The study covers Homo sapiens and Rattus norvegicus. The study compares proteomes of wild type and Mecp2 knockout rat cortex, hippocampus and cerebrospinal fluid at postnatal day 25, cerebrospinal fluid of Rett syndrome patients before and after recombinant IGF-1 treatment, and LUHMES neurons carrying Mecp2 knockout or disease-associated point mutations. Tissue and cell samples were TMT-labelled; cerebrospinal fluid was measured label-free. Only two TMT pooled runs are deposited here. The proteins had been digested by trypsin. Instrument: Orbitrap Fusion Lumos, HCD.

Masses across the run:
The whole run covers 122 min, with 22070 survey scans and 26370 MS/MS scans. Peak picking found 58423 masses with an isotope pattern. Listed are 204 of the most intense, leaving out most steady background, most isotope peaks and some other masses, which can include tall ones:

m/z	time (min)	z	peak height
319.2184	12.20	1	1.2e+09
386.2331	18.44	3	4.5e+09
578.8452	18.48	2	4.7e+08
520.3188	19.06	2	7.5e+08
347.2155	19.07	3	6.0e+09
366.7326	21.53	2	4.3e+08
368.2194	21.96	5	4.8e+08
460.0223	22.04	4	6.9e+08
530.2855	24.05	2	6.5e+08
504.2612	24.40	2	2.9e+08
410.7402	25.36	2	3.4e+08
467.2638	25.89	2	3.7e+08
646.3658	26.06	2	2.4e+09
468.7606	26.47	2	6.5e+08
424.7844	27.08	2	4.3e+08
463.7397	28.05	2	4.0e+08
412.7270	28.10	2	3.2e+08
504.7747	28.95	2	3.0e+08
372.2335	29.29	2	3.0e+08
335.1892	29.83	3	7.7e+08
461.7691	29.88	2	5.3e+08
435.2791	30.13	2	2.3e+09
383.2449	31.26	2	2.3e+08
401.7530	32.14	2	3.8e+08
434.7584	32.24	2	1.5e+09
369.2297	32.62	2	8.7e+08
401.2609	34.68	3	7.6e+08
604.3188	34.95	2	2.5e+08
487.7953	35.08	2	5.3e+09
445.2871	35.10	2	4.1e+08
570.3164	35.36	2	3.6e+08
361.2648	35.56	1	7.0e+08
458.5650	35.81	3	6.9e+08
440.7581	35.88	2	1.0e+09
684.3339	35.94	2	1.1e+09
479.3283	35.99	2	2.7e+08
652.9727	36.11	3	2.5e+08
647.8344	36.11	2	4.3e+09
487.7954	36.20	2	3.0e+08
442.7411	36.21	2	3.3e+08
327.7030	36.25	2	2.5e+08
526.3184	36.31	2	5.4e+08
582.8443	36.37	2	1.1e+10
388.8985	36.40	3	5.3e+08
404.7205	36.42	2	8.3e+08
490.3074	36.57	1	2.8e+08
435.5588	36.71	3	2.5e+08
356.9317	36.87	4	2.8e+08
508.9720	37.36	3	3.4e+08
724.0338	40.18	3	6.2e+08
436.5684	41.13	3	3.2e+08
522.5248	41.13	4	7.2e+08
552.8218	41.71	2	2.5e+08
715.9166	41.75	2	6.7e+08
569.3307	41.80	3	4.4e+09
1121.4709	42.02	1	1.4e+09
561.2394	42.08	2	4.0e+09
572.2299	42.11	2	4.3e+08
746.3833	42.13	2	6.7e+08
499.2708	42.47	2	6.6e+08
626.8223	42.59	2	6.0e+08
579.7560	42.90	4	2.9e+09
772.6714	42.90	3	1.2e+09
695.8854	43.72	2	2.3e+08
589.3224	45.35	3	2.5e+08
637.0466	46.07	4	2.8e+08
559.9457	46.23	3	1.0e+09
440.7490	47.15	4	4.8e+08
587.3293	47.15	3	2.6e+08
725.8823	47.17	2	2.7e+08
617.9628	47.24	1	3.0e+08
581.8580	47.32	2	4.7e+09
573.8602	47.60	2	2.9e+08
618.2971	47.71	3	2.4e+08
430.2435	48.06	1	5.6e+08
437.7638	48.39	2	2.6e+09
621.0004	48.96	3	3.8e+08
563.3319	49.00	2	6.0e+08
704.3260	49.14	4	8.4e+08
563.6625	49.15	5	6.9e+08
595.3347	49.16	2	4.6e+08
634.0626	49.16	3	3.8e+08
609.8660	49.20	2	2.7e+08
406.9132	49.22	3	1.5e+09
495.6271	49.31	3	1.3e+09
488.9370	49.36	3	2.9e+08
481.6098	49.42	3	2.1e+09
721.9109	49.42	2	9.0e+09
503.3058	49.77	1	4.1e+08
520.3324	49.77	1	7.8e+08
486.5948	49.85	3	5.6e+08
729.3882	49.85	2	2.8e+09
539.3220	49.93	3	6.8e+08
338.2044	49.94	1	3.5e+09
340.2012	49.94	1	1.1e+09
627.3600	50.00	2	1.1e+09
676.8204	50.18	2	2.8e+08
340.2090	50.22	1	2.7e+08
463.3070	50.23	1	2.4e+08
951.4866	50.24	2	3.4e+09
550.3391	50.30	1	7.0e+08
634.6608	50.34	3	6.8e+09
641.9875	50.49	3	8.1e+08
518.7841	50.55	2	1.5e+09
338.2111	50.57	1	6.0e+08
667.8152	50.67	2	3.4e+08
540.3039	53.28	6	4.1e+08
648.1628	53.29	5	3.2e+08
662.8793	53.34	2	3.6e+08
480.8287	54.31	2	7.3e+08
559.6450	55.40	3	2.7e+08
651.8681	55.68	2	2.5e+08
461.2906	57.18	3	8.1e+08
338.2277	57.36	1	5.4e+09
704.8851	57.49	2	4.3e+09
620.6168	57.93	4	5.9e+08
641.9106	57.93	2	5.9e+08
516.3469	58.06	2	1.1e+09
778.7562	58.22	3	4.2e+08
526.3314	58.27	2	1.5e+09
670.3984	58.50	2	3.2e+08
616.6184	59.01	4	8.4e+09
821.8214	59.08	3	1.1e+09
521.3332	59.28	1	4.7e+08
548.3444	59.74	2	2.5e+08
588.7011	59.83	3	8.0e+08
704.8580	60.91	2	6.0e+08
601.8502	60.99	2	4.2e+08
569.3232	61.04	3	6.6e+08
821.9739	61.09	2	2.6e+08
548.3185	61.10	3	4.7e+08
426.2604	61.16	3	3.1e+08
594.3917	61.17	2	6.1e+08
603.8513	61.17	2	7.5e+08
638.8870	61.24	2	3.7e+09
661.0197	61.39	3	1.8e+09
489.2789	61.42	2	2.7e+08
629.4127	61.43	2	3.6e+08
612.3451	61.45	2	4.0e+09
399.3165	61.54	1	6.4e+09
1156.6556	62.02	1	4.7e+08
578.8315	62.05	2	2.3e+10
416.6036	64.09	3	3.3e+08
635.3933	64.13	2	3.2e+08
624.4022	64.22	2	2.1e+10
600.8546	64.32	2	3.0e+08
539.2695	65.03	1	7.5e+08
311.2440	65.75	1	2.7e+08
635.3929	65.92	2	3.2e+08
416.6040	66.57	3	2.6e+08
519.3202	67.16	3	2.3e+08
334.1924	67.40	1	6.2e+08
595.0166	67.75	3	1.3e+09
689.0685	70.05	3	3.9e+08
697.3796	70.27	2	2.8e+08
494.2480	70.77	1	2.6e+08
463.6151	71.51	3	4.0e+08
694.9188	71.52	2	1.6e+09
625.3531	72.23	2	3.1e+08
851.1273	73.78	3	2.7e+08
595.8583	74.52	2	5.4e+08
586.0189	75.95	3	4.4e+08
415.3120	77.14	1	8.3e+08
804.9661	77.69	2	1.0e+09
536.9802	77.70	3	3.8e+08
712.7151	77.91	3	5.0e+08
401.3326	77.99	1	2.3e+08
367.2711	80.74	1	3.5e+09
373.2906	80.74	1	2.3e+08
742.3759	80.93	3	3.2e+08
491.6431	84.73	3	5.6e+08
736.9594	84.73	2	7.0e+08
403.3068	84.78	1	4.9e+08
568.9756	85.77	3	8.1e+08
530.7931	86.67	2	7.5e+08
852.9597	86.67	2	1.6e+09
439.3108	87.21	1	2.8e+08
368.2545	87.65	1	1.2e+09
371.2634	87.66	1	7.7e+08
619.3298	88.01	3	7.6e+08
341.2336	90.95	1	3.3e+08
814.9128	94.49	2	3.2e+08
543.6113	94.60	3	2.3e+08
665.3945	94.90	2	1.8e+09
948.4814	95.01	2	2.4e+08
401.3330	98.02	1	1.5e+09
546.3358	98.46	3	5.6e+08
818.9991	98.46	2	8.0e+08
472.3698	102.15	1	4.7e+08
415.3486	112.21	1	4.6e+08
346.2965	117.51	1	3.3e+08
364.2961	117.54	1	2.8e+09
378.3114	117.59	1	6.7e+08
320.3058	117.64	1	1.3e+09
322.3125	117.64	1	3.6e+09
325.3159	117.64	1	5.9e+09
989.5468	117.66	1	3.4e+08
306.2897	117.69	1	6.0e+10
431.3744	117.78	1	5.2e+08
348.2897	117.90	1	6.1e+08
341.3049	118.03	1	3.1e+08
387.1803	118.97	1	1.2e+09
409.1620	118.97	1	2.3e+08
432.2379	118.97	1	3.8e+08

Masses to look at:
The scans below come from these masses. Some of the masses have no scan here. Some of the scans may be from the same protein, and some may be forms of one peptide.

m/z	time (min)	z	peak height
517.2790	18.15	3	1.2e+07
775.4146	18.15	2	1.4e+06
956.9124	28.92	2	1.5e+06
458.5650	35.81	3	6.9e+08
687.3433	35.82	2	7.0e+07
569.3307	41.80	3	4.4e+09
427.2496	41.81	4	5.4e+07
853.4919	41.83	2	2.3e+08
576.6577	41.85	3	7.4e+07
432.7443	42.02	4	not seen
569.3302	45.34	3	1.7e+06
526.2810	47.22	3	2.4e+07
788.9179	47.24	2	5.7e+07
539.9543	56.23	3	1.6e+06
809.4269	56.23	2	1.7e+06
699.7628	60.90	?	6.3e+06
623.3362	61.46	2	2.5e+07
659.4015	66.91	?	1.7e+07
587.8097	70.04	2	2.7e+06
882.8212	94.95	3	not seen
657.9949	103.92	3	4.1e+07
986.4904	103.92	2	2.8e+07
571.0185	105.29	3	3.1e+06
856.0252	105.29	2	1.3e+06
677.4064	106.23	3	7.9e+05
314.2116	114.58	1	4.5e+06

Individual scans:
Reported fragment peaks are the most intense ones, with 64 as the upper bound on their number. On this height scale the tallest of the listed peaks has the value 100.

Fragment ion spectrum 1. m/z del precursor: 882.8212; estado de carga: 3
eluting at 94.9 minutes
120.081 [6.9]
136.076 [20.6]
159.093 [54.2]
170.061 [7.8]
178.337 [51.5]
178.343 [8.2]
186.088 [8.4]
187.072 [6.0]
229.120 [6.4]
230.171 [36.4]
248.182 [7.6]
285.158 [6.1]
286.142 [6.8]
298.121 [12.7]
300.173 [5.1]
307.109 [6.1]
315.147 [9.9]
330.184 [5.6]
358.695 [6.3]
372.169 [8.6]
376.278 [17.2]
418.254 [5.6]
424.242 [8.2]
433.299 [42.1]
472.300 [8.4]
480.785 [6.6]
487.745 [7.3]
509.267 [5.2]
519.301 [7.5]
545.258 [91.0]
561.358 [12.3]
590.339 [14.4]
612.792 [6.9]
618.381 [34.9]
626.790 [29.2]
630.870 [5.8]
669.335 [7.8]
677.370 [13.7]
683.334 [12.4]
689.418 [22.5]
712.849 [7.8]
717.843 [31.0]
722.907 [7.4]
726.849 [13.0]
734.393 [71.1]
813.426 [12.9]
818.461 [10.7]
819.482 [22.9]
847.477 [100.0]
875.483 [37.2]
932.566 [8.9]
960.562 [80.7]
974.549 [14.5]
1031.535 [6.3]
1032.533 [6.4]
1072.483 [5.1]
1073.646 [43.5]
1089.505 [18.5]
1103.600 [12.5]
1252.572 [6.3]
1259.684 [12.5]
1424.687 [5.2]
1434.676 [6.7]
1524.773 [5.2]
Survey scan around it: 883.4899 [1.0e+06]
Ranked matches:
#1 (tmt)-TSTASGLLLWQGVEVGEAGQGK(tmt) (prob. 0.99)
Protein: Basement membrane-specific heparan sulfate proteoglycan core protein (HSPG2, P98160, Homo sapiens)
Annotation:
| m/z | ion |
|---|---|
| 159.09 | imm(W) |
| 186.09 | internal-QG |
| 187.07 | internal-GE |
| 229.12 | internal-VE |
| 230.17 | tag ion |
| 285.16 | internal-QGV |
| 286.14 | internal-GVE |
| 300.17 | internal-LW |
| 315.15 | internal-WQ |
| 372.17 | internal-WQG |
| 376.28 | y1 |
| 418.25 | b2 |
| 433.30 | y2 |
| 519.30 | b3 |
| 561.36 | y3 |
| 590.34 | b4 |
| 618.38 | y4 |
| 677.37 | b5 |
| 689.42 | y5 |
| 734.39 | b6 |
| 818.46 | y6 |
| 819.48 | a7 |
| 847.48 | b7 |
| 875.48 | y7 |
| 932.57 | a8 |
| 960.56 | b8 |
| 974.55 | y8 |
| 1073.65 | b9 |
| 1103.60 | y9 |
| 1259.68 | y11 |

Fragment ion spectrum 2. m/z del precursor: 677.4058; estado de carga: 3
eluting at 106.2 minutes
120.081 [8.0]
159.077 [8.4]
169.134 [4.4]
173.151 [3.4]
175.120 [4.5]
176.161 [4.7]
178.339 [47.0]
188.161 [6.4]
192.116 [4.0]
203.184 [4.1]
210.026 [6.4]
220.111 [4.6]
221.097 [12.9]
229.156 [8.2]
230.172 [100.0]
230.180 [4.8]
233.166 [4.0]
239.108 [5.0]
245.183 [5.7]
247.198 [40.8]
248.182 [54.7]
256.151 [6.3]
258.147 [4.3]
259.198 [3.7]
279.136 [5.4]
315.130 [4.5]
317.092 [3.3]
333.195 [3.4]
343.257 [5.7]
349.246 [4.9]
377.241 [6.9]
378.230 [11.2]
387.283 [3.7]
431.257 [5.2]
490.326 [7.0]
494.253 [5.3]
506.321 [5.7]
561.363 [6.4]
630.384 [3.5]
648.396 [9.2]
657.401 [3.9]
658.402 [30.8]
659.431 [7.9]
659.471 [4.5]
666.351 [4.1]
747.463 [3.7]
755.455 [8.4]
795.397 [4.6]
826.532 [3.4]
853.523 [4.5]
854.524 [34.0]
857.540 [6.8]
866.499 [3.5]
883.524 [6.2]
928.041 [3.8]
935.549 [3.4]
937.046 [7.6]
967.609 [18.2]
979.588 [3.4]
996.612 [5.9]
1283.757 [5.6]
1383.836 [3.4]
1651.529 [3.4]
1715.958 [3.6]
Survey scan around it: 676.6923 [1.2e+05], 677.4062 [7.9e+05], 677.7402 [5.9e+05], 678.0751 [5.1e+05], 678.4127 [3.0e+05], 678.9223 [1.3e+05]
Ranked matches:
#1 (tmt)-FLASVSTVLTSK(tmt)YR (prob. 0.90)
Protein: Hemoglobin subunit alpha (HBA1, P69905, Homo sapiens) (or a close relative)
Annotation:
| m/z | ion |
|---|---|
| 120.08 | imm(F) |
| 175.12 | y1 |
| 230.17 | tag ion |
| 349.25 | a1 |
| 377.24 | b1 |
| 490.33 | b2 |
| 561.36 | b3 |
| 630.38 | b4-H2O |
| 648.40 | b4 |
| 747.46 | b5 |
| 866.50 | y5-NH3 |
| 883.52 | y5 |
| 935.55 | b7 |
| 979.59 | y6-NH3 |
| 996.61 | y6 |
| 1283.76 | y9 |

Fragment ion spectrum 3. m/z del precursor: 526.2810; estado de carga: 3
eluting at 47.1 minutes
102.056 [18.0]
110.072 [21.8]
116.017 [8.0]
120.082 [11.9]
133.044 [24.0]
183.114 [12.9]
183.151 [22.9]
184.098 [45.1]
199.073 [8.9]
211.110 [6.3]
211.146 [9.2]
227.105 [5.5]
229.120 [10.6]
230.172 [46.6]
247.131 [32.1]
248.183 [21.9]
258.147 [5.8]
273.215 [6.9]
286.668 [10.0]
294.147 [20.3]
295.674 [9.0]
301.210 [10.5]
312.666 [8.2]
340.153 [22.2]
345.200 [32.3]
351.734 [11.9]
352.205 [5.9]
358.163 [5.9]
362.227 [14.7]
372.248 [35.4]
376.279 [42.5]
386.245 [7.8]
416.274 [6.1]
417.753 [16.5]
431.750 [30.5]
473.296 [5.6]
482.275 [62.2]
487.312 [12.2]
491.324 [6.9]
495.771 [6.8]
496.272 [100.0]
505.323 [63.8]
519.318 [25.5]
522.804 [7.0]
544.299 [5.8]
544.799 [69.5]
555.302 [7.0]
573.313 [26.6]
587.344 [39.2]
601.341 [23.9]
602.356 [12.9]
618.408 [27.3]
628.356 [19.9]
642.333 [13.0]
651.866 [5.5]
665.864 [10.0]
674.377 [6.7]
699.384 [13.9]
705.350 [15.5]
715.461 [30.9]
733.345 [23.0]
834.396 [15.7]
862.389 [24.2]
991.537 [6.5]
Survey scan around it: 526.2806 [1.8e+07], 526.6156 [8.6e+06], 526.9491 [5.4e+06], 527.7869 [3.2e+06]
Ranked matches:
#1 (tmt)-DK(succ)C(cam)EPLEK(tmt) (prob. 0.90)
Protein: Alpha-1-acid glycoprotein 1 (ORM1, P02763, Homo sapiens) (or a close relative)
Annotation:
| m/z | ion |
|---|---|
| 102.06 | imm(E) |
| 133.04 | imm(C(cam)) |
| 230.17 | tag ion |
| 345.20 | b1 |
| 376.28 | y1 |
| 487.31 | y2-H2O |
| 505.32 | y2 |
| 555.30 | b2-H2O |
| 573.31 | b2 |
| 618.41 | y3 |
| 705.35 | a3 |
| 715.46 | y4 |
| 733.35 | b3 |
| 834.40 | a4 |
| 862.39 | b4 |

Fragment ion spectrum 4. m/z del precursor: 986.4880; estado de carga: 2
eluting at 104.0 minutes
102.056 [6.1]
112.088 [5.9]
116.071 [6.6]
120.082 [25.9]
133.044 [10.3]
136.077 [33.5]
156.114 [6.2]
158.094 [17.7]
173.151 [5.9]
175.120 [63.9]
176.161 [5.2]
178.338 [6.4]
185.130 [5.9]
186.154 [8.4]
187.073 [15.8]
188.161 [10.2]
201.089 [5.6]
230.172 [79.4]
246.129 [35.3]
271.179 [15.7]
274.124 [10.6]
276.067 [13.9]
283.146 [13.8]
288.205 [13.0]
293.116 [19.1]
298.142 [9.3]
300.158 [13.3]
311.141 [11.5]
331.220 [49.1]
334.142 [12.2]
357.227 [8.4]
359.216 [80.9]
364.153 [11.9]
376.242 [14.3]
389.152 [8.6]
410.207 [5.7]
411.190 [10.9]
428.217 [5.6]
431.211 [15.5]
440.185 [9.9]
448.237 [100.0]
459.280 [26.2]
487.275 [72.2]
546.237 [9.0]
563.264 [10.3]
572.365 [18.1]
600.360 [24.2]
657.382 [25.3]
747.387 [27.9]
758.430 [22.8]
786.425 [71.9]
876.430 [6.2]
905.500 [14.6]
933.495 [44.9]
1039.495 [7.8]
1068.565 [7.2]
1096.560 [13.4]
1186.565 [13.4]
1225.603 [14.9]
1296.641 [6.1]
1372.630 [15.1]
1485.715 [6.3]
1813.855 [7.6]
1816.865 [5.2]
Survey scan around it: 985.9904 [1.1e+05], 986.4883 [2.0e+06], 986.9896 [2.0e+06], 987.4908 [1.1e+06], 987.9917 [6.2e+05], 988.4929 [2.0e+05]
Ranked matches:
#1 (tmt)-EQLGEFYEALDC(cam)LR (prob. 0.99)
Protein: Alpha-1-acid glycoprotein 1 (ORM1, P02763, Homo sapiens)
Annotation:
| m/z | ion |
|---|---|
| 102.06 | imm(E) |
| 112.09 | imm(R-NH3) |
| 120.08 | imm(F) |
| 133.04 | imm(C(cam)) |
| 136.08 | imm(Y) |
| 158.09 | y1-NH3 |
| 175.12 | y1 |
| 185.13 | internal-AL |
| 187.07 | internal-GE |
| 201.09 | internal-EA |
| 230.17 | tag ion |
| 246.13 | internal-C(cam)L-CO |
| 271.18 | y2-NH3 |
| 274.12 | internal-C(cam)L |
| 276.07 | internal-DC(cam) |
| 283.15 | internal-FY-CO |
| 288.21 | y2 |
| 293.12 | internal-YE |
| 300.16 | internal-LGE |
| 311.14 | internal-FY |
| 331.22 | a1 |
| 334.14 | internal-GEF |
| 359.22 | b1 |
| 364.15 | internal-YEA |
| 389.15 | internal-LDC(cam) |
| 428.22 | internal-QLGE |
| 431.21 | y3-NH3 |
| 440.19 | internal-EFY |
| 448.24 | y3 |
| 459.28 | a2 |
| 487.28 | b2 |
| 546.24 | y4-NH3 |
| 563.26 | y4 |
| 572.37 | a3 |
| 600.36 | b3 |
| 657.38 | b4 |
| 747.39 | y6 |
| 758.43 | a5 |
| 786.43 | b5 |
| 876.43 | y7 |
| 905.50 | a6 |
| 933.50 | b6 |
| 1039.50 | y8 |
| 1068.57 | a7 |
| 1096.56 | b7 |
| 1186.57 | y9 |
| 1225.60 | b8 |
| 1296.64 | b9 |
| 1372.63 | y11 |
| 1485.72 | y12 |

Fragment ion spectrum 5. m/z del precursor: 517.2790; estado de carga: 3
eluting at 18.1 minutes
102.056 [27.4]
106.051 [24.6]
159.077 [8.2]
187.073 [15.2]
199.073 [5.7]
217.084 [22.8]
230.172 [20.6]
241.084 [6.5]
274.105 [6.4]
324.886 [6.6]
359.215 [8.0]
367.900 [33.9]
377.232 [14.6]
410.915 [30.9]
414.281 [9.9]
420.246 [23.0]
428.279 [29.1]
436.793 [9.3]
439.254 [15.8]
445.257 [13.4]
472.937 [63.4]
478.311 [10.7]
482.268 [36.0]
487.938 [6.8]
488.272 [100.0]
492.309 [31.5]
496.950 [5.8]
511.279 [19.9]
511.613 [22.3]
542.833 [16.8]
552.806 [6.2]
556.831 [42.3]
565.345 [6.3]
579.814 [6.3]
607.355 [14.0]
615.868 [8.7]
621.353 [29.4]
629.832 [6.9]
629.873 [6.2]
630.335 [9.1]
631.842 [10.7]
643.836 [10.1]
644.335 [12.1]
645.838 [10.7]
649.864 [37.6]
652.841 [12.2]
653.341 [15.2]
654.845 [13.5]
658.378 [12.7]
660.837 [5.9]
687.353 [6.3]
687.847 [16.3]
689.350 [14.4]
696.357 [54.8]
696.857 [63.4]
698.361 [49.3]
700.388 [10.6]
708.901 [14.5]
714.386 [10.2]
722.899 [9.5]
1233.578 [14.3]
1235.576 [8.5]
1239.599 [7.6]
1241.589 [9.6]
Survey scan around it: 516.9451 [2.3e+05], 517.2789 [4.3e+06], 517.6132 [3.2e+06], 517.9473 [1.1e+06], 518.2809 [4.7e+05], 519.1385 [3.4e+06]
Ranked matches:
#1 (tmt)-ERK(tmt)QEEGES (prob. 0.99)
Protein: Alpha-1-acid glycoprotein 1 (ORM1, P02763, Homo sapiens) (or a close relative)
Annotation:
| m/z | ion |
|---|---|
| 102.06 | imm(E) |
| 106.05 | y1 |
| 217.08 | y2-H2O |
| 230.17 | tag ion |
| 274.11 | y3-H2O |
| 359.22 | b1 |
| 428.28 | b3-NH3(2+) |
| 436.79 | b3(2+) |
| 492.31 | b4-NH3(2+) |
| 511.28 | precursor-H2O(3+) |
| 511.61 | precursor-H2O(3+) iso1 |
| 556.83 | b5-NH3(2+) |
| 565.35 | b5(2+) |
| 621.35 | b6-NH3(2+) |
| 629.87 | b6(2+) |
| 649.86 | b7-NH3(2+) |
| 658.38 | b7(2+) |
| 714.39 | b8-NH3(2+) |
| 722.90 | b8(2+) |

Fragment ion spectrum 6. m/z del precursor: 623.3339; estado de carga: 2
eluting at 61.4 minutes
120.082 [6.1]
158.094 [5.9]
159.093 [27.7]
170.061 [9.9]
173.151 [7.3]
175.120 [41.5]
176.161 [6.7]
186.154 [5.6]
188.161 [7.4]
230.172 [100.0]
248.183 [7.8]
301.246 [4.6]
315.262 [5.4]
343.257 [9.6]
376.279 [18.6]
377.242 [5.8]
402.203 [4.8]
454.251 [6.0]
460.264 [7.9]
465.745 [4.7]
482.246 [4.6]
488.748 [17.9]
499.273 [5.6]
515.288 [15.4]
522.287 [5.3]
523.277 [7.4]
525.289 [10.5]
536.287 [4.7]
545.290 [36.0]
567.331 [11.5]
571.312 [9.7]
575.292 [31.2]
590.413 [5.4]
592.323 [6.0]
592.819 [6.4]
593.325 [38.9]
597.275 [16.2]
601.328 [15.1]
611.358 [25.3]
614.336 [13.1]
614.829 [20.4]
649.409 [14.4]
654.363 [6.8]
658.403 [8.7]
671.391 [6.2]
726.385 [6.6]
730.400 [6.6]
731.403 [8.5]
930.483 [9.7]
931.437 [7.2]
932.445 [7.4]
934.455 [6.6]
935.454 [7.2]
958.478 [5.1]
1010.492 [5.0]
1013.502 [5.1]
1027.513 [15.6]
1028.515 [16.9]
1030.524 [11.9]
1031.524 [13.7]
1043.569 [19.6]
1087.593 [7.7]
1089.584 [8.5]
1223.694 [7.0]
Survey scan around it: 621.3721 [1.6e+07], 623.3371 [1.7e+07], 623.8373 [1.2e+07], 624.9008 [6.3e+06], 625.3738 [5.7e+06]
Ranked matches:
#1 (tmt)-TEDTIFLR and a sodium ion in place of a proton (+21.982 Da), position not fixed by the fragments (prob. 0.50)
#2 something else (prob. 0.50)
Protein: Alpha-1-acid glycoprotein 1 (ORM1, P02763, Homo sapiens) (or a close relative), if the peptide is right
Annotation:
| m/z | ion |
|---|---|
| 120.08 | imm(F) |
| 158.09 | y1-NH3 |
| 175.12 | y1 |
| 230.17 | tag ion |
| 454.25 | a2 |
| 482.25 | b2 |
| 597.28 | b3 |
| 614.34 | precursor-H2O(2+) |
| 614.83 | precursor-NH3(2+) |
| 649.41 | y5 |
| 930.48 | a6 |
| 958.48 | b6 |

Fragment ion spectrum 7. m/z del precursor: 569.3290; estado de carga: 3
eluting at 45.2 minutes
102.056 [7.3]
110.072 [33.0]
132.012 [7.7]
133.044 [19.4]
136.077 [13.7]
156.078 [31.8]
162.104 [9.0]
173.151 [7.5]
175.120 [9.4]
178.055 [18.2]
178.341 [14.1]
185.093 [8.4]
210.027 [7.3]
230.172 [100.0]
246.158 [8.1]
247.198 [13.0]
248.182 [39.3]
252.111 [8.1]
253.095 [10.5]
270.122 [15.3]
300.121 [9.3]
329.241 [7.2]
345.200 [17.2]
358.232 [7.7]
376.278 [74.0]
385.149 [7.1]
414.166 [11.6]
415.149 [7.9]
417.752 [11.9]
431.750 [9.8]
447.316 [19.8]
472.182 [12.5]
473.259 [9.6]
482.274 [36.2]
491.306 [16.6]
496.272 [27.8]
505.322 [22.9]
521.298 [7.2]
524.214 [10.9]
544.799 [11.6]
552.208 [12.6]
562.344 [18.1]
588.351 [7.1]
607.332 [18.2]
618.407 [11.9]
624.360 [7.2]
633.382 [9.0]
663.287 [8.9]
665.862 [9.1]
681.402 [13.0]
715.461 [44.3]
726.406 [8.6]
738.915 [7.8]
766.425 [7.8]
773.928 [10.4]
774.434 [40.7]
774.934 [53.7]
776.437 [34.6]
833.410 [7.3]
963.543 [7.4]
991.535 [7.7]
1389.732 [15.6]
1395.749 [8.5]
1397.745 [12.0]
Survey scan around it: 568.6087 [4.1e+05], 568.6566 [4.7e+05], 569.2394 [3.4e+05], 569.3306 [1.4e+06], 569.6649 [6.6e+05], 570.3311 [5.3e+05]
Relative to scan 3, the neutral mass is about 129.14 Da heavier. Recurring here: scan 3's b1, y1, y2, y3 and y4. Moved by the same mass: scan 3's b4 to 991.54.
Ranked matches:
#1 (tmt)-DK(tmt)C(cam)EPLEK(tmt) (prob. 0.99)
Protein: Alpha-1-acid glycoprotein 1 (ORM1, P02763, Homo sapiens) (or a close relative)
Annotation:
| m/z | ion |
|---|---|
| 102.06 | imm(E) |
| 133.04 | imm(C(cam)) |
| 230.17 | tag ion |
| 345.20 | b1 |
| 358.23 | y4(2+) |
| 376.28 | y1 |
| 431.75 | b3(2+) |
| 496.27 | b4(2+) |
| 505.32 | y2 |
| 544.80 | b5(2+) |
| 618.41 | y3 |
| 665.86 | b7(2+) |
| 681.40 | y7(2+) |
| 715.46 | y4 |
| 963.54 | a4 |
| 991.54 | b4 |

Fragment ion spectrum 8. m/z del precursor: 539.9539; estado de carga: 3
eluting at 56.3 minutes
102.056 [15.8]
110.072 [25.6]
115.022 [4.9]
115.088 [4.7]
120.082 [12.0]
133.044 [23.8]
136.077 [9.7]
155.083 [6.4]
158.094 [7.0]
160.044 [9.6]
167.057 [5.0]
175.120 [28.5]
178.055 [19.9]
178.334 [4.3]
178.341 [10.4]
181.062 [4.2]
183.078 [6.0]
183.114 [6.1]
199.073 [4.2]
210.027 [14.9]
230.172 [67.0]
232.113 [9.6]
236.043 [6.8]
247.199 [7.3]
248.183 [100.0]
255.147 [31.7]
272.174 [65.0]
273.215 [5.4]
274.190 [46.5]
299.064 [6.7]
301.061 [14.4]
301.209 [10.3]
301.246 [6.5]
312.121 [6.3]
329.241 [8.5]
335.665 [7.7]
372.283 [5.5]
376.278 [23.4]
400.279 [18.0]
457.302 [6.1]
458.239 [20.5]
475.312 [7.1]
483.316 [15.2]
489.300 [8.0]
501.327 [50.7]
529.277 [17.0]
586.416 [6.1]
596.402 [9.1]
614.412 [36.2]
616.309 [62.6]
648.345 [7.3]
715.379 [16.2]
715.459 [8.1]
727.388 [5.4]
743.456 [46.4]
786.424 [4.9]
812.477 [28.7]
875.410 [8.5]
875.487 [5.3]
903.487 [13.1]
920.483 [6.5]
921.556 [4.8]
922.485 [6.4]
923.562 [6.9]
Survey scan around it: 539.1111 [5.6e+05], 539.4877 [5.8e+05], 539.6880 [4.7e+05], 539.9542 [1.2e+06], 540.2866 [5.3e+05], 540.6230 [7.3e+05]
Ranked matches:
#1 (tmt)-AVTLEC(cam)VSAGEPR (prob. 0.99)
Protein: Basement membrane-specific heparan sulfate proteoglycan core protein (HSPG2, P98160, Homo sapiens)
Annotation:
| m/z | ion |
|---|---|
| 102.06 | imm(E) |
| 133.04 | imm(C(cam)) |
| 158.09 | y1-NH3 |
| 175.12 | y1 |
| 230.17 | tag ion |
| 255.15 | y2-NH3 |
| 272.17 | y2 |
| 273.22 | a1 |
| 301.21 | b1 |
| 372.28 | a2 |
| 400.28 | b2 |
| 458.24 | y4 |
| 483.32 | b3-H2O |
| 501.33 | b3 |
| 529.28 | y5 |
| 586.42 | a4 |
| 596.40 | b4-H2O |
| 614.41 | b4 |
| 616.31 | y6 |
| 715.38 | y7 |
| 715.46 | a5 |
| 743.46 | b5 |
| 875.41 | y8 |
| 875.49 | a6 |
| 903.49 | b6 |

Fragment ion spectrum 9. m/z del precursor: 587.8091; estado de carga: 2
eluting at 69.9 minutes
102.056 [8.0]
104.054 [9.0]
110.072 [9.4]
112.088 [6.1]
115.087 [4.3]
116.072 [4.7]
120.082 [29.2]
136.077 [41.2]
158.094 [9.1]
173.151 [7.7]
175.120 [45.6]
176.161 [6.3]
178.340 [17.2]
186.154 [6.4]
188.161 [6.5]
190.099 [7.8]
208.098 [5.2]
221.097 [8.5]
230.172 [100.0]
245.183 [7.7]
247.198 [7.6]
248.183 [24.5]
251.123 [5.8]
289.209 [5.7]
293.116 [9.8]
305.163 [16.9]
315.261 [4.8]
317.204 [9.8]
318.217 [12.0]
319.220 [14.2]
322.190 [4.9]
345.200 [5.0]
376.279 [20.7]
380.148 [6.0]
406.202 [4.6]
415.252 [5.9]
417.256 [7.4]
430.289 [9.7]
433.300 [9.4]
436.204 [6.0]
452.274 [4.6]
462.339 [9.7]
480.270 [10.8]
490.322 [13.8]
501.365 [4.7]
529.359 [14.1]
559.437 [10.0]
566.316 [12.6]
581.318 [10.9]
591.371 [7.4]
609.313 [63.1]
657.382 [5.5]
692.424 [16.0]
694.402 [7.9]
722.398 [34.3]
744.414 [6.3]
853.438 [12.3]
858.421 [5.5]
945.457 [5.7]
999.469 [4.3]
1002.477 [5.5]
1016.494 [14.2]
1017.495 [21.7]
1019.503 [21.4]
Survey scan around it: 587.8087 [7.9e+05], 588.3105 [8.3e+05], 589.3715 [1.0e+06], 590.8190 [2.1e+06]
Ranked matches:
#1 (tmt)-SYEIMFR (prob. 0.99)
Protein: Basement membrane-specific heparan sulfate proteoglycan core protein (HSPG2, P98160, Homo sapiens)
Annotation:
| m/z | ion |
|---|---|
| 102.06 | imm(E) |
| 104.05 | imm(M) |
| 112.09 | imm(R-NH3) |
| 120.08 | imm(F) |
| 136.08 | imm(Y) |
| 158.09 | y1-NH3 |
| 175.12 | y1 |
| 230.17 | tag ion |
| 289.21 | a1 |
| 305.16 | y2-NH3 |
| 317.20 | b1 |
| 322.19 | y2 |
| 406.20 | internal-YEI |
| 436.20 | y3-NH3 |
| 452.27 | a2 |
| 480.27 | b2 |
| 566.32 | y4 |
| 581.32 | a3 |
| 609.31 | b3 |
| 694.40 | a4 |
| 722.40 | b4 |
| 853.44 | b5 |
| 858.42 | y6 |

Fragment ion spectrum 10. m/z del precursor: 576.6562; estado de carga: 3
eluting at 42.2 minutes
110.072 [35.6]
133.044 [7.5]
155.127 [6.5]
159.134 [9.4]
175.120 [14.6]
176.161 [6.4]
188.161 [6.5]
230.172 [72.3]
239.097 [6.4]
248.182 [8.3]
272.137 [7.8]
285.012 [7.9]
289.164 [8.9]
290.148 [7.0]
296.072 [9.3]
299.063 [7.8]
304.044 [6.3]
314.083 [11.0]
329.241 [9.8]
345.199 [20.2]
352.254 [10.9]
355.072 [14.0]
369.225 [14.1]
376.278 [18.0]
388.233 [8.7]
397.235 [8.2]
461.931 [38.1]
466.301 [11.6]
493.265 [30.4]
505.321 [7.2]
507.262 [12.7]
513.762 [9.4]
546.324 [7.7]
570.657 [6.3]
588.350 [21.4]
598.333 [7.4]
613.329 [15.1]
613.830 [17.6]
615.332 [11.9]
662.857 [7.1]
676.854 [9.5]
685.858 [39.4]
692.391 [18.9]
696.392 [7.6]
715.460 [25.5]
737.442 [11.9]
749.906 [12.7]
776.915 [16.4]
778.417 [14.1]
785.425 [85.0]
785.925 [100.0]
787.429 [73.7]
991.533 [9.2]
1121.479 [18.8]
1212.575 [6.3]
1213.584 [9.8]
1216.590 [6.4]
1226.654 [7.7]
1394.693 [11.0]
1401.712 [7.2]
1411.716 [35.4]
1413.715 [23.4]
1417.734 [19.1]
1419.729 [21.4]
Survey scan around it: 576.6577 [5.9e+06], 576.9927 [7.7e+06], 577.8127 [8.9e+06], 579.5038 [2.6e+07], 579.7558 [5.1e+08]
Ranked matches:
#1 (tmt)-DK(tmt)C(cam)EPLEK(tmt) with a sodium ion in place of a proton (+21.982 Da); the site is not settled (prob. 0.30)
#2 something else (prob. 0.70)
Protein: Alpha-1-acid glycoprotein 1 (ORM1, P02763, Homo sapiens) (or a close relative), if the peptide is right
Annotation:
| m/z | ion |
|---|---|
| 133.04 | imm(C(cam)) |
| 230.17 | tag ion |
| 345.20 | b1 |
| 369.23 | y4(2+) |
| 376.28 | y1 |
| 461.93 | y7(3+) |
| 513.76 | y6(2+) |
| 570.66 | precursor-H2O(3+) |
| 676.85 | b7(2+) |
| 692.39 | y7(2+) |
| 737.44 | y4 |
| 991.53 | b4 |

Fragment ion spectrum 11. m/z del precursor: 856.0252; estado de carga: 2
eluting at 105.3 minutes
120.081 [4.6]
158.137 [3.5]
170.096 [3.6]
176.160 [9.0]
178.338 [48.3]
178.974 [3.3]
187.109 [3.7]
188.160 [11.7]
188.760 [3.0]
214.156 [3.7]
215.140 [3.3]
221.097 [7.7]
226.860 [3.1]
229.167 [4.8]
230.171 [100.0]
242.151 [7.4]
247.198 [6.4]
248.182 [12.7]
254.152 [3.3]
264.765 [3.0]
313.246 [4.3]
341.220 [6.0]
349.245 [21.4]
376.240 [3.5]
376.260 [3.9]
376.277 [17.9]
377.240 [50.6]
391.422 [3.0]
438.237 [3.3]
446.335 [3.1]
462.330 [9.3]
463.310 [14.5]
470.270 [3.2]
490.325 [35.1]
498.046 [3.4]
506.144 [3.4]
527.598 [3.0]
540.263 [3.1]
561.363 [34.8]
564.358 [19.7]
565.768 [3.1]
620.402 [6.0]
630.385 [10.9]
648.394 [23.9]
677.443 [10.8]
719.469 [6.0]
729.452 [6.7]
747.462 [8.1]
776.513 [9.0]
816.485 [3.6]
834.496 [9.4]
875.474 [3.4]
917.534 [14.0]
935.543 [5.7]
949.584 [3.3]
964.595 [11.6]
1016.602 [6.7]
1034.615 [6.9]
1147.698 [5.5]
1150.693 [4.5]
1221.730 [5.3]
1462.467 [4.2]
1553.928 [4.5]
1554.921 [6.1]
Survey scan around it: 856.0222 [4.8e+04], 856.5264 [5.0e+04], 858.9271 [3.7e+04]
Relative to scan 2, the neutral mass is about 319.16 Da lighter. Recurring here: that scan's b1, b2, b3, b4, b5 and b7. Shifted by that mass: scan 2's y5 to 564.36 (y3 here), y6 to 677.44 (y4 here), y9 to 964.60 (y7 here).
Ranked matches:
#1 (tmt)-FLASVSTVLTSK(tmt) (prob. 0.99)
Protein: Hemoglobin subunit alpha (HBA1, P69905, Homo sapiens) (or a close relative)
Annotation:
| m/z | ion |
|---|---|
| 120.08 | imm(F) |
| 187.11 | internal-SV |
| 215.14 | internal-LT |
| 230.17 | tag ion |
| 349.25 | a1 |
| 376.28 | y1 |
| 377.24 | b1 |
| 462.33 | a2 |
| 463.31 | y2 |
| 490.33 | b2 |
| 561.36 | b3 |
| 564.36 | y3 |
| 620.40 | a4 |
| 630.39 | b4-H2O |
| 648.39 | b4 |
| 677.44 | y4 |
| 719.47 | a5 |
| 729.45 | b5-H2O |
| 747.46 | b5 |
| 776.51 | y5 |
| 816.49 | b6-H2O |
| 834.50 | b6 |
| 917.53 | b7-H2O |
| 935.54 | b7 |
| 964.60 | y7 |
| 1016.60 | b8-H2O |
| 1034.62 | b8 |
| 1147.70 | b9 |
| 1150.69 | y9 |
| 1221.73 | y10 |

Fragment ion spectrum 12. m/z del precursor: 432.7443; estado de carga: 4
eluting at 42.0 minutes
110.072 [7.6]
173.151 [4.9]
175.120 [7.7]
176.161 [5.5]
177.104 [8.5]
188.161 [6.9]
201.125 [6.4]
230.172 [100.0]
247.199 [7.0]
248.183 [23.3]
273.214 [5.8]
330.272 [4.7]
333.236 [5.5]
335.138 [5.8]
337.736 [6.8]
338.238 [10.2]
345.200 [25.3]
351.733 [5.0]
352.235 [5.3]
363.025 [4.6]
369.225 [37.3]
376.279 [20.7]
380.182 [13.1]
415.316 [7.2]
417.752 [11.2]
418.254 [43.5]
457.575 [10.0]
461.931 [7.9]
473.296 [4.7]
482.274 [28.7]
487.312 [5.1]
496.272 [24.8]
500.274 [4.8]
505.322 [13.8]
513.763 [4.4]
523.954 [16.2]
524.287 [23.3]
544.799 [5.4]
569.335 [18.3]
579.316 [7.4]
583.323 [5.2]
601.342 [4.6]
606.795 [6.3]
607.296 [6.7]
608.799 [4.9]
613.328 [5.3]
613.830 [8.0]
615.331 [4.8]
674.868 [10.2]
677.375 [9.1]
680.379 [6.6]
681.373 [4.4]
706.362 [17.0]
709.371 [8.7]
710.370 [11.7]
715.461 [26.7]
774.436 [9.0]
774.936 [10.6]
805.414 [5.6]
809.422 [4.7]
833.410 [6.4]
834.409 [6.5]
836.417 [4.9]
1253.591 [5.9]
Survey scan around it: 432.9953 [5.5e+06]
Compared with scan 7, the neutral mass is about 21.98 Da heavier. Recurring here: that scan's b1, b4(2+), b5(2+) and y1. Moved by the same mass, divided by the ion's charge: scan 7's y4(2+) to 369.23.
Ranked matches:
#1 (tmt)-DK(tmt)C(cam)EPLEK(tmt), carrying a sodium ion in place of a proton (+21.982 Da) at an undetermined site (prob. 0.90)
Protein: Alpha-1-acid glycoprotein 1 (ORM1, P02763, Homo sapiens) (or a close relative)
Annotation:
| m/z | ion |
|---|---|
| 230.17 | tag ion |
| 345.20 | b1 |
| 351.73 | b2(2+) |
| 369.23 | y4(2+) |
| 376.28 | y1 |
| 461.93 | y7(3+) |
| 496.27 | b4(2+) |
| 513.76 | y6(2+) |
| 544.80 | b5(2+) |
| 601.34 | b6(2+) |

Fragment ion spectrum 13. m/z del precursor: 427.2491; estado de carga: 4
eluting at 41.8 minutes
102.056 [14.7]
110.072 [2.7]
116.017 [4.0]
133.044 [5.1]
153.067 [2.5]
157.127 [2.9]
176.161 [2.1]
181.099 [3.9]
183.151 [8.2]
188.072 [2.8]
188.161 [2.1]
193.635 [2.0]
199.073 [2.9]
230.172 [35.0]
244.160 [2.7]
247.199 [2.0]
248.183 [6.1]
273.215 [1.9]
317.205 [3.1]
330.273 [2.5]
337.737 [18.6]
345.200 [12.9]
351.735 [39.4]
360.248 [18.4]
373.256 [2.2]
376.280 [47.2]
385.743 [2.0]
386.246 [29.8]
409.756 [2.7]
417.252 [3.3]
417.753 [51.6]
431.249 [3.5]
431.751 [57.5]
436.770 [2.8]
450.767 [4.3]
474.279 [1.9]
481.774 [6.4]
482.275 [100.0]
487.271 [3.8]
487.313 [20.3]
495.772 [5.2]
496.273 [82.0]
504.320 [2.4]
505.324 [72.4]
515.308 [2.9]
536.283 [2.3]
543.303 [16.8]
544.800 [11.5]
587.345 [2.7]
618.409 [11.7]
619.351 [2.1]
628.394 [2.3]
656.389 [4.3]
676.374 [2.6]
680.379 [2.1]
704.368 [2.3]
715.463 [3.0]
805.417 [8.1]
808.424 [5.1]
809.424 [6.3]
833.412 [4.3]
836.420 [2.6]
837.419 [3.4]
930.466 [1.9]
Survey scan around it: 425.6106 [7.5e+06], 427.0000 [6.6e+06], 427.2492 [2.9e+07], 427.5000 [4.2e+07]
Same neutral mass as scan 7, in a different charge state, but 3 min earlier. The peaks in common include that scan's b1, b3(2+), b4(2+), b5(2+), y1, y2, y3 and y4.
Ranked matches:
#1 (tmt)-DK(tmt)C(cam)EPLEK(tmt) (prob. 0.99)
Protein: Alpha-1-acid glycoprotein 1 (ORM1, P02763, Homo sapiens) (or a close relative)
Annotation:
| m/z | ion |
|---|---|
| 102.06 | imm(E) |
| 133.04 | imm(C(cam)) |
| 230.17 | tag ion |
| 244.16 | y2-H2O(2+) |
| 317.21 | a1 |
| 345.20 | b1 |
| 351.74 | b2(2+) |
| 376.28 | y1 |
| 431.75 | b3(2+) |
| 487.27 | b4-H2O(2+) |
| 487.31 | y2-H2O |
| 496.27 | b4(2+) |
| 505.32 | y2 |
| 536.28 | b5-NH3(2+) |
| 544.80 | b5(2+) |
| 618.41 | y3 |
| 715.46 | y4 |

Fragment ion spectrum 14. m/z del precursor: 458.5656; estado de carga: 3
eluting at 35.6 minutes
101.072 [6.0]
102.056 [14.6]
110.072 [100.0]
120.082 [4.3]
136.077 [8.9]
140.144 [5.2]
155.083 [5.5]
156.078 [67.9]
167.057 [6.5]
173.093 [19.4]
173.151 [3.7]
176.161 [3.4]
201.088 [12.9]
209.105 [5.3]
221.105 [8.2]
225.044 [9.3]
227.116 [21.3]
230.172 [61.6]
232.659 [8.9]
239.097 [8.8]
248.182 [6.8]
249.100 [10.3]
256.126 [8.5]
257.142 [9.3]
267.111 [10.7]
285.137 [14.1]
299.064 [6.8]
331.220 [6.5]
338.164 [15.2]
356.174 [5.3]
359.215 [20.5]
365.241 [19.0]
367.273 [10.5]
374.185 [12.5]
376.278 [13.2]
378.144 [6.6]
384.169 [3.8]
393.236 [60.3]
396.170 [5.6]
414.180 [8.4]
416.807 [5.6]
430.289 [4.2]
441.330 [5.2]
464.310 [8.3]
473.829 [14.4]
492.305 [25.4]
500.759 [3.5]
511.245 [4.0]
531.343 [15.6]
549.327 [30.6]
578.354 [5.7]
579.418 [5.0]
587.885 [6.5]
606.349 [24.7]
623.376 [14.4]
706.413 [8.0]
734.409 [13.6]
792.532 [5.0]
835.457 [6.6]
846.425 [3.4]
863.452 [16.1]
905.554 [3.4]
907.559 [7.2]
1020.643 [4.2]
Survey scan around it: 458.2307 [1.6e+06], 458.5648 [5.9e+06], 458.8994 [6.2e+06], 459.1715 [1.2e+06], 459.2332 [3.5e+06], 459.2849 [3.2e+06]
Ranked matches:
#1 (tmt)-YVGGQEHFAH (prob. 0.99)
Protein: Alpha-1-acid glycoprotein 1 (ORM1, P02763, Homo sapiens)
Annotation:
| m/z | ion |
|---|---|
| 101.07 | imm(Q) |
| 102.06 | imm(E) |
| 110.07 | imm(H) |
| 120.08 | imm(F) |
| 136.08 | imm(Y) |
| 156.08 | y1 |
| 209.11 | y2-H2O |
| 227.12 | y2 |
| 230.17 | tag ion |
| 249.10 | internal-EH-H2O |
| 256.13 | y4(2+) |
| 257.14 | internal-HF-CO |
| 267.11 | internal-EH |
| 285.14 | internal-HF |
| 356.17 | y3-H2O |
| 365.24 | a1 |
| 374.19 | y3 |
| 393.24 | b1 |
| 396.17 | internal-EHF-H2O |
| 414.18 | internal-EHF |
| 464.31 | a2 |
| 492.31 | b2 |
| 500.76 | b7(2+) |
| 511.25 | y4 |
| 549.33 | b3 |
| 578.35 | a4 |
| 606.35 | b4 |
| 706.41 | a5 |
| 734.41 | b5 |
| 835.46 | a6 |
| 846.43 | b6-NH3 |
| 863.45 | b6 |

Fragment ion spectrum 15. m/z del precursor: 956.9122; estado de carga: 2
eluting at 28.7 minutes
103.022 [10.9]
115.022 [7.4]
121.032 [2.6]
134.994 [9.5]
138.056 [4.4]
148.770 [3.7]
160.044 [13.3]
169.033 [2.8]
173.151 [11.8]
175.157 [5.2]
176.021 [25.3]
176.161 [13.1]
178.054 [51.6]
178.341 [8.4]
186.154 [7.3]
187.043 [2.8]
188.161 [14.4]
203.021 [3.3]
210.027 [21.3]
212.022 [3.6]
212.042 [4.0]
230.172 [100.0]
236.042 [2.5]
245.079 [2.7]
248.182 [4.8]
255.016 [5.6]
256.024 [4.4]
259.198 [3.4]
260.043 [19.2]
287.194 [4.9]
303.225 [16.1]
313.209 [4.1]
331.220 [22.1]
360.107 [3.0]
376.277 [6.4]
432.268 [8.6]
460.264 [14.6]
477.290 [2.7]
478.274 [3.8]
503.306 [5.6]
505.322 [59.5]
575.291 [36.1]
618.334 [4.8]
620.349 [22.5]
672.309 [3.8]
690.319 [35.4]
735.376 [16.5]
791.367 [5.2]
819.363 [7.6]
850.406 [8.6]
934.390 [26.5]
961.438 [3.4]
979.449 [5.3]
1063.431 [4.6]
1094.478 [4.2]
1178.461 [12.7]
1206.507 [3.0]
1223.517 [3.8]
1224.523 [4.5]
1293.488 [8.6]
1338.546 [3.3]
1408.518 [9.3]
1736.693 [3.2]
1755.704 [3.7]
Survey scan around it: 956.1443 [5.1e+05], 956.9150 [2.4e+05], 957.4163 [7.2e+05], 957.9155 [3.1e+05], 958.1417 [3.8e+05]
Ranked matches:
#1 (tmt)-ESEDEDEEEEERR as its M+3 isotope (prob. 0.99)
Protein: Transmembrane protein 132E (TMEM132E, Q6IEE7, Homo sapiens)
Annotation:
| m/z | ion |
|---|---|
| 230.17 | tag ion |
| 313.21 | y2-H2O |
| 331.22 | y2 |
| 460.26 | y3 |
| 575.29 | b3 |
| 672.31 | b4-H2O |
| 690.32 | b4 |
| 791.37 | a5 |
| 819.36 | b5 |
| 934.39 | b6 |
| 1063.43 | b7 |

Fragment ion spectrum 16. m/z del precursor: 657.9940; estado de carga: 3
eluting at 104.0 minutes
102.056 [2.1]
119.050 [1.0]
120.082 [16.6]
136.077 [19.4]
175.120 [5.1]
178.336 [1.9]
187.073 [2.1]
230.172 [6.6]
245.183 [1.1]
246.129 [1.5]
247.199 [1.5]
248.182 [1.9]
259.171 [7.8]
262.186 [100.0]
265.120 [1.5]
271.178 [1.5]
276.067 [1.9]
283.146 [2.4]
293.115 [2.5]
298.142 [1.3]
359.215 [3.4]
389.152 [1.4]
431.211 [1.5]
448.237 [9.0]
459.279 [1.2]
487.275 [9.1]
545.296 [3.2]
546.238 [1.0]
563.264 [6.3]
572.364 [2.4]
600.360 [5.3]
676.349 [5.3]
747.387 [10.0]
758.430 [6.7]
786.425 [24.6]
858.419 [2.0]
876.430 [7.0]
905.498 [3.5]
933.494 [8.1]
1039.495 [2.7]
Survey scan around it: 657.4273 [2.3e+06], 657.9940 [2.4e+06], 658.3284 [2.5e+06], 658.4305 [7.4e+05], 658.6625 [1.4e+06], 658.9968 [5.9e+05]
Same neutral mass as scan 4, in a different charge state and at about the same time. Shared peaks include that scan's b5, b6, y1, y3, y4, y6, y7 and y8.
Ranked matches:
#1 (tmt)-EQLGEFYEALDC(cam)LR (prob. 0.99)
Protein: Alpha-1-acid glycoprotein 1 (ORM1, P02763, Homo sapiens)
Annotation:
| m/z | ion |
|---|---|
| 102.06 | imm(E) |
| 120.08 | imm(F) |
| 136.08 | imm(Y) |
| 175.12 | y1 |
| 187.07 | internal-GE |
| 230.17 | tag ion |
| 265.12 | internal-YE-CO |
| 271.18 | y2-NH3 |
| 276.07 | internal-DC(cam) |
| 293.12 | internal-YE |
| 359.22 | b1 |
| 389.15 | internal-LDC(cam) |
| 431.21 | y3-NH3 |
| 448.24 | y3 |
| 459.28 | a2 |
| 487.28 | b2 |
| 546.24 | y4-NH3 |
| 563.26 | y4 |
| 572.36 | a3 |
| 600.36 | b3 |
| 676.35 | y5 |
| 747.39 | y6 |
| 758.43 | a5 |
| 786.43 | b5 |
| 858.42 | y7-H2O |
| 876.43 | y7 |
| 905.50 | a6 |
| 933.49 | b6 |
| 1039.50 | y8 |

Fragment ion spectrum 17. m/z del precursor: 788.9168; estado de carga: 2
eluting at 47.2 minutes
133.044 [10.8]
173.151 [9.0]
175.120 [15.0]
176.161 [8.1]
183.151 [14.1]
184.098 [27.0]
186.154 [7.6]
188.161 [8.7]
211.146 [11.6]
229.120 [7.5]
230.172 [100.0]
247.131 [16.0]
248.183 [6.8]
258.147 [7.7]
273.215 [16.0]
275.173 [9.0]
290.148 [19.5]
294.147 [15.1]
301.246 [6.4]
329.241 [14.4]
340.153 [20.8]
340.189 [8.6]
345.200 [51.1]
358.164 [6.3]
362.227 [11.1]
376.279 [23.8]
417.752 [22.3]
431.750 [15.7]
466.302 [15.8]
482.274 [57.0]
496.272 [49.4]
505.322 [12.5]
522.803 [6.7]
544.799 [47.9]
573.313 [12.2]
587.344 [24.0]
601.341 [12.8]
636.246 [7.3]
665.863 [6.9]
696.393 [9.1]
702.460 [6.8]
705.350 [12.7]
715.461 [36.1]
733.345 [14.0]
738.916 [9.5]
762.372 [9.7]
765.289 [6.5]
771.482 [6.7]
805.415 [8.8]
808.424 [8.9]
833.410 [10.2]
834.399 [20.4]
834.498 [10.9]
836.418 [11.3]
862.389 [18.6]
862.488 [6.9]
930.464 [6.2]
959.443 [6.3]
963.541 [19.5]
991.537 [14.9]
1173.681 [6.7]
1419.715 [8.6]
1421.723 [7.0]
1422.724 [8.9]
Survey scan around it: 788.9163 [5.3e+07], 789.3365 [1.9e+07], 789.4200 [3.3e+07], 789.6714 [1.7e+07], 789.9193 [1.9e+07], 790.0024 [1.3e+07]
Same neutral mass as scan 3, in a different charge state and at about the same time. Shared peaks include that scan's b1, b2, b3, b4, y1, y2 and y4.
Ranked matches:
#1 (tmt)-DK(succ)C(cam)EPLEK(tmt) (prob. 0.90)
Protein: Alpha-1-acid glycoprotein 1 (ORM1, P02763, Homo sapiens) (or a close relative)
Annotation:
| m/z | ion |
|---|---|
| 133.04 | imm(C(cam)) |
| 230.17 | tag ion |
| 345.20 | b1 |
| 376.28 | y1 |
| 505.32 | y2 |
| 573.31 | b2 |
| 705.35 | a3 |
| 715.46 | y4 |
| 733.35 | b3 |
| 834.40 | a4 |
| 862.39 | b4 |
| 959.44 | b5 |

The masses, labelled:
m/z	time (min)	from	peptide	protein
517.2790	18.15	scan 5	(tmt)-ERK(tmt)QEEGES	ORM1 (or a close relative)
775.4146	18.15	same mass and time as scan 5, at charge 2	(tmt)-ERK(tmt)QEEGES	ORM1 (or a close relative)
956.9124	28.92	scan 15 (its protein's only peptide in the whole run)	(tmt)-ESEDEDEEEEERR as its M+3 isotope	TMEM132E (rests on one peptide)
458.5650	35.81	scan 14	(tmt)-YVGGQEHFAH	ORM1
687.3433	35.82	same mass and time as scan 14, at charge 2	(tmt)-YVGGQEHFAH	ORM1
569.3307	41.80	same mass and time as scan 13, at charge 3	(tmt)-DK(tmt)C(cam)EPLEK(tmt)	ORM1 (or a close relative)
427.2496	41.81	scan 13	(tmt)-DK(tmt)C(cam)EPLEK(tmt)	ORM1 (or a close relative)
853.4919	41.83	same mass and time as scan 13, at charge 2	(tmt)-DK(tmt)C(cam)EPLEK(tmt)	ORM1 (or a close relative)
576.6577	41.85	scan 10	(tmt)-DK(tmt)C(cam)EPLEK(tmt) + a sodium ion in place of a proton (+21.982 Da) (site open) (only a guess)	ORM1 (or a close relative), if the peptide is right
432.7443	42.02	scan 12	(tmt)-DK(tmt)C(cam)EPLEK(tmt) with a sodium ion in place of a proton (+21.982 Da) (unlocalised)	ORM1 (or a close relative)
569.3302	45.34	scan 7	(tmt)-DK(tmt)C(cam)EPLEK(tmt)	ORM1 (or a close relative)
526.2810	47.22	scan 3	(tmt)-DK(succ)C(cam)EPLEK(tmt)	ORM1 (or a close relative)
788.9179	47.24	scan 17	(tmt)-DK(succ)C(cam)EPLEK(tmt)	ORM1 (or a close relative)
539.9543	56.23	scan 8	(tmt)-AVTLEC(cam)VSAGEPR	HSPG2
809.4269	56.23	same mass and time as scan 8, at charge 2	(tmt)-AVTLEC(cam)VSAGEPR	HSPG2
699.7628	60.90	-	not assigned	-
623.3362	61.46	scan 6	(tmt)-TEDTIFLR with a sodium ion in place of a proton (+21.982 Da) (unlocalised) (only a guess)	ORM1 (or a close relative), if the peptide is right
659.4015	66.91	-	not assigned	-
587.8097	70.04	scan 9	(tmt)-SYEIMFR	HSPG2
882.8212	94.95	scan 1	(tmt)-TSTASGLLLWQGVEVGEAGQGK(tmt)	HSPG2
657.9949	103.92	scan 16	(tmt)-EQLGEFYEALDC(cam)LR	ORM1
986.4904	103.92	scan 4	(tmt)-EQLGEFYEALDC(cam)LR	ORM1
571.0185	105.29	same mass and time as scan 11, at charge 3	(tmt)-FLASVSTVLTSK(tmt)	HBA1 (or a close relative)
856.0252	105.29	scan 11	(tmt)-FLASVSTVLTSK(tmt)	HBA1 (or a close relative)
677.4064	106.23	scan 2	(tmt)-FLASVSTVLTSK(tmt)YR	HBA1 (or a close relative)
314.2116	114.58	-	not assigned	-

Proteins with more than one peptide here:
- Scans 1, 8 and 9: 3 peptides of Basement membrane-specific heparan sulfate proteoglycan core protein (HSPG2, P98160, Homo sapiens). These scans cover residues 1458-1464, 3129-3141 and 4236-4257 of its 4391 residues.
- Scans 2 and 11: 2 peptides of Hemoglobin subunit alpha (HBA1, P69905, Homo sapiens). These scans cover residues 129-142 of its 142 residues.
- Scans 3, 4, 5, 7, 12, 13, 14, 16 and 17: 4 peptides of Alpha-1-acid glycoprotein 1 (ORM1, P02763, Homo sapiens). These scans cover residues 109-118, 154-167, 181-188 and 193-201 of its 201 residues. 2 of the peptides could also come from a close relative. Scans 6 and 10 may belong here too.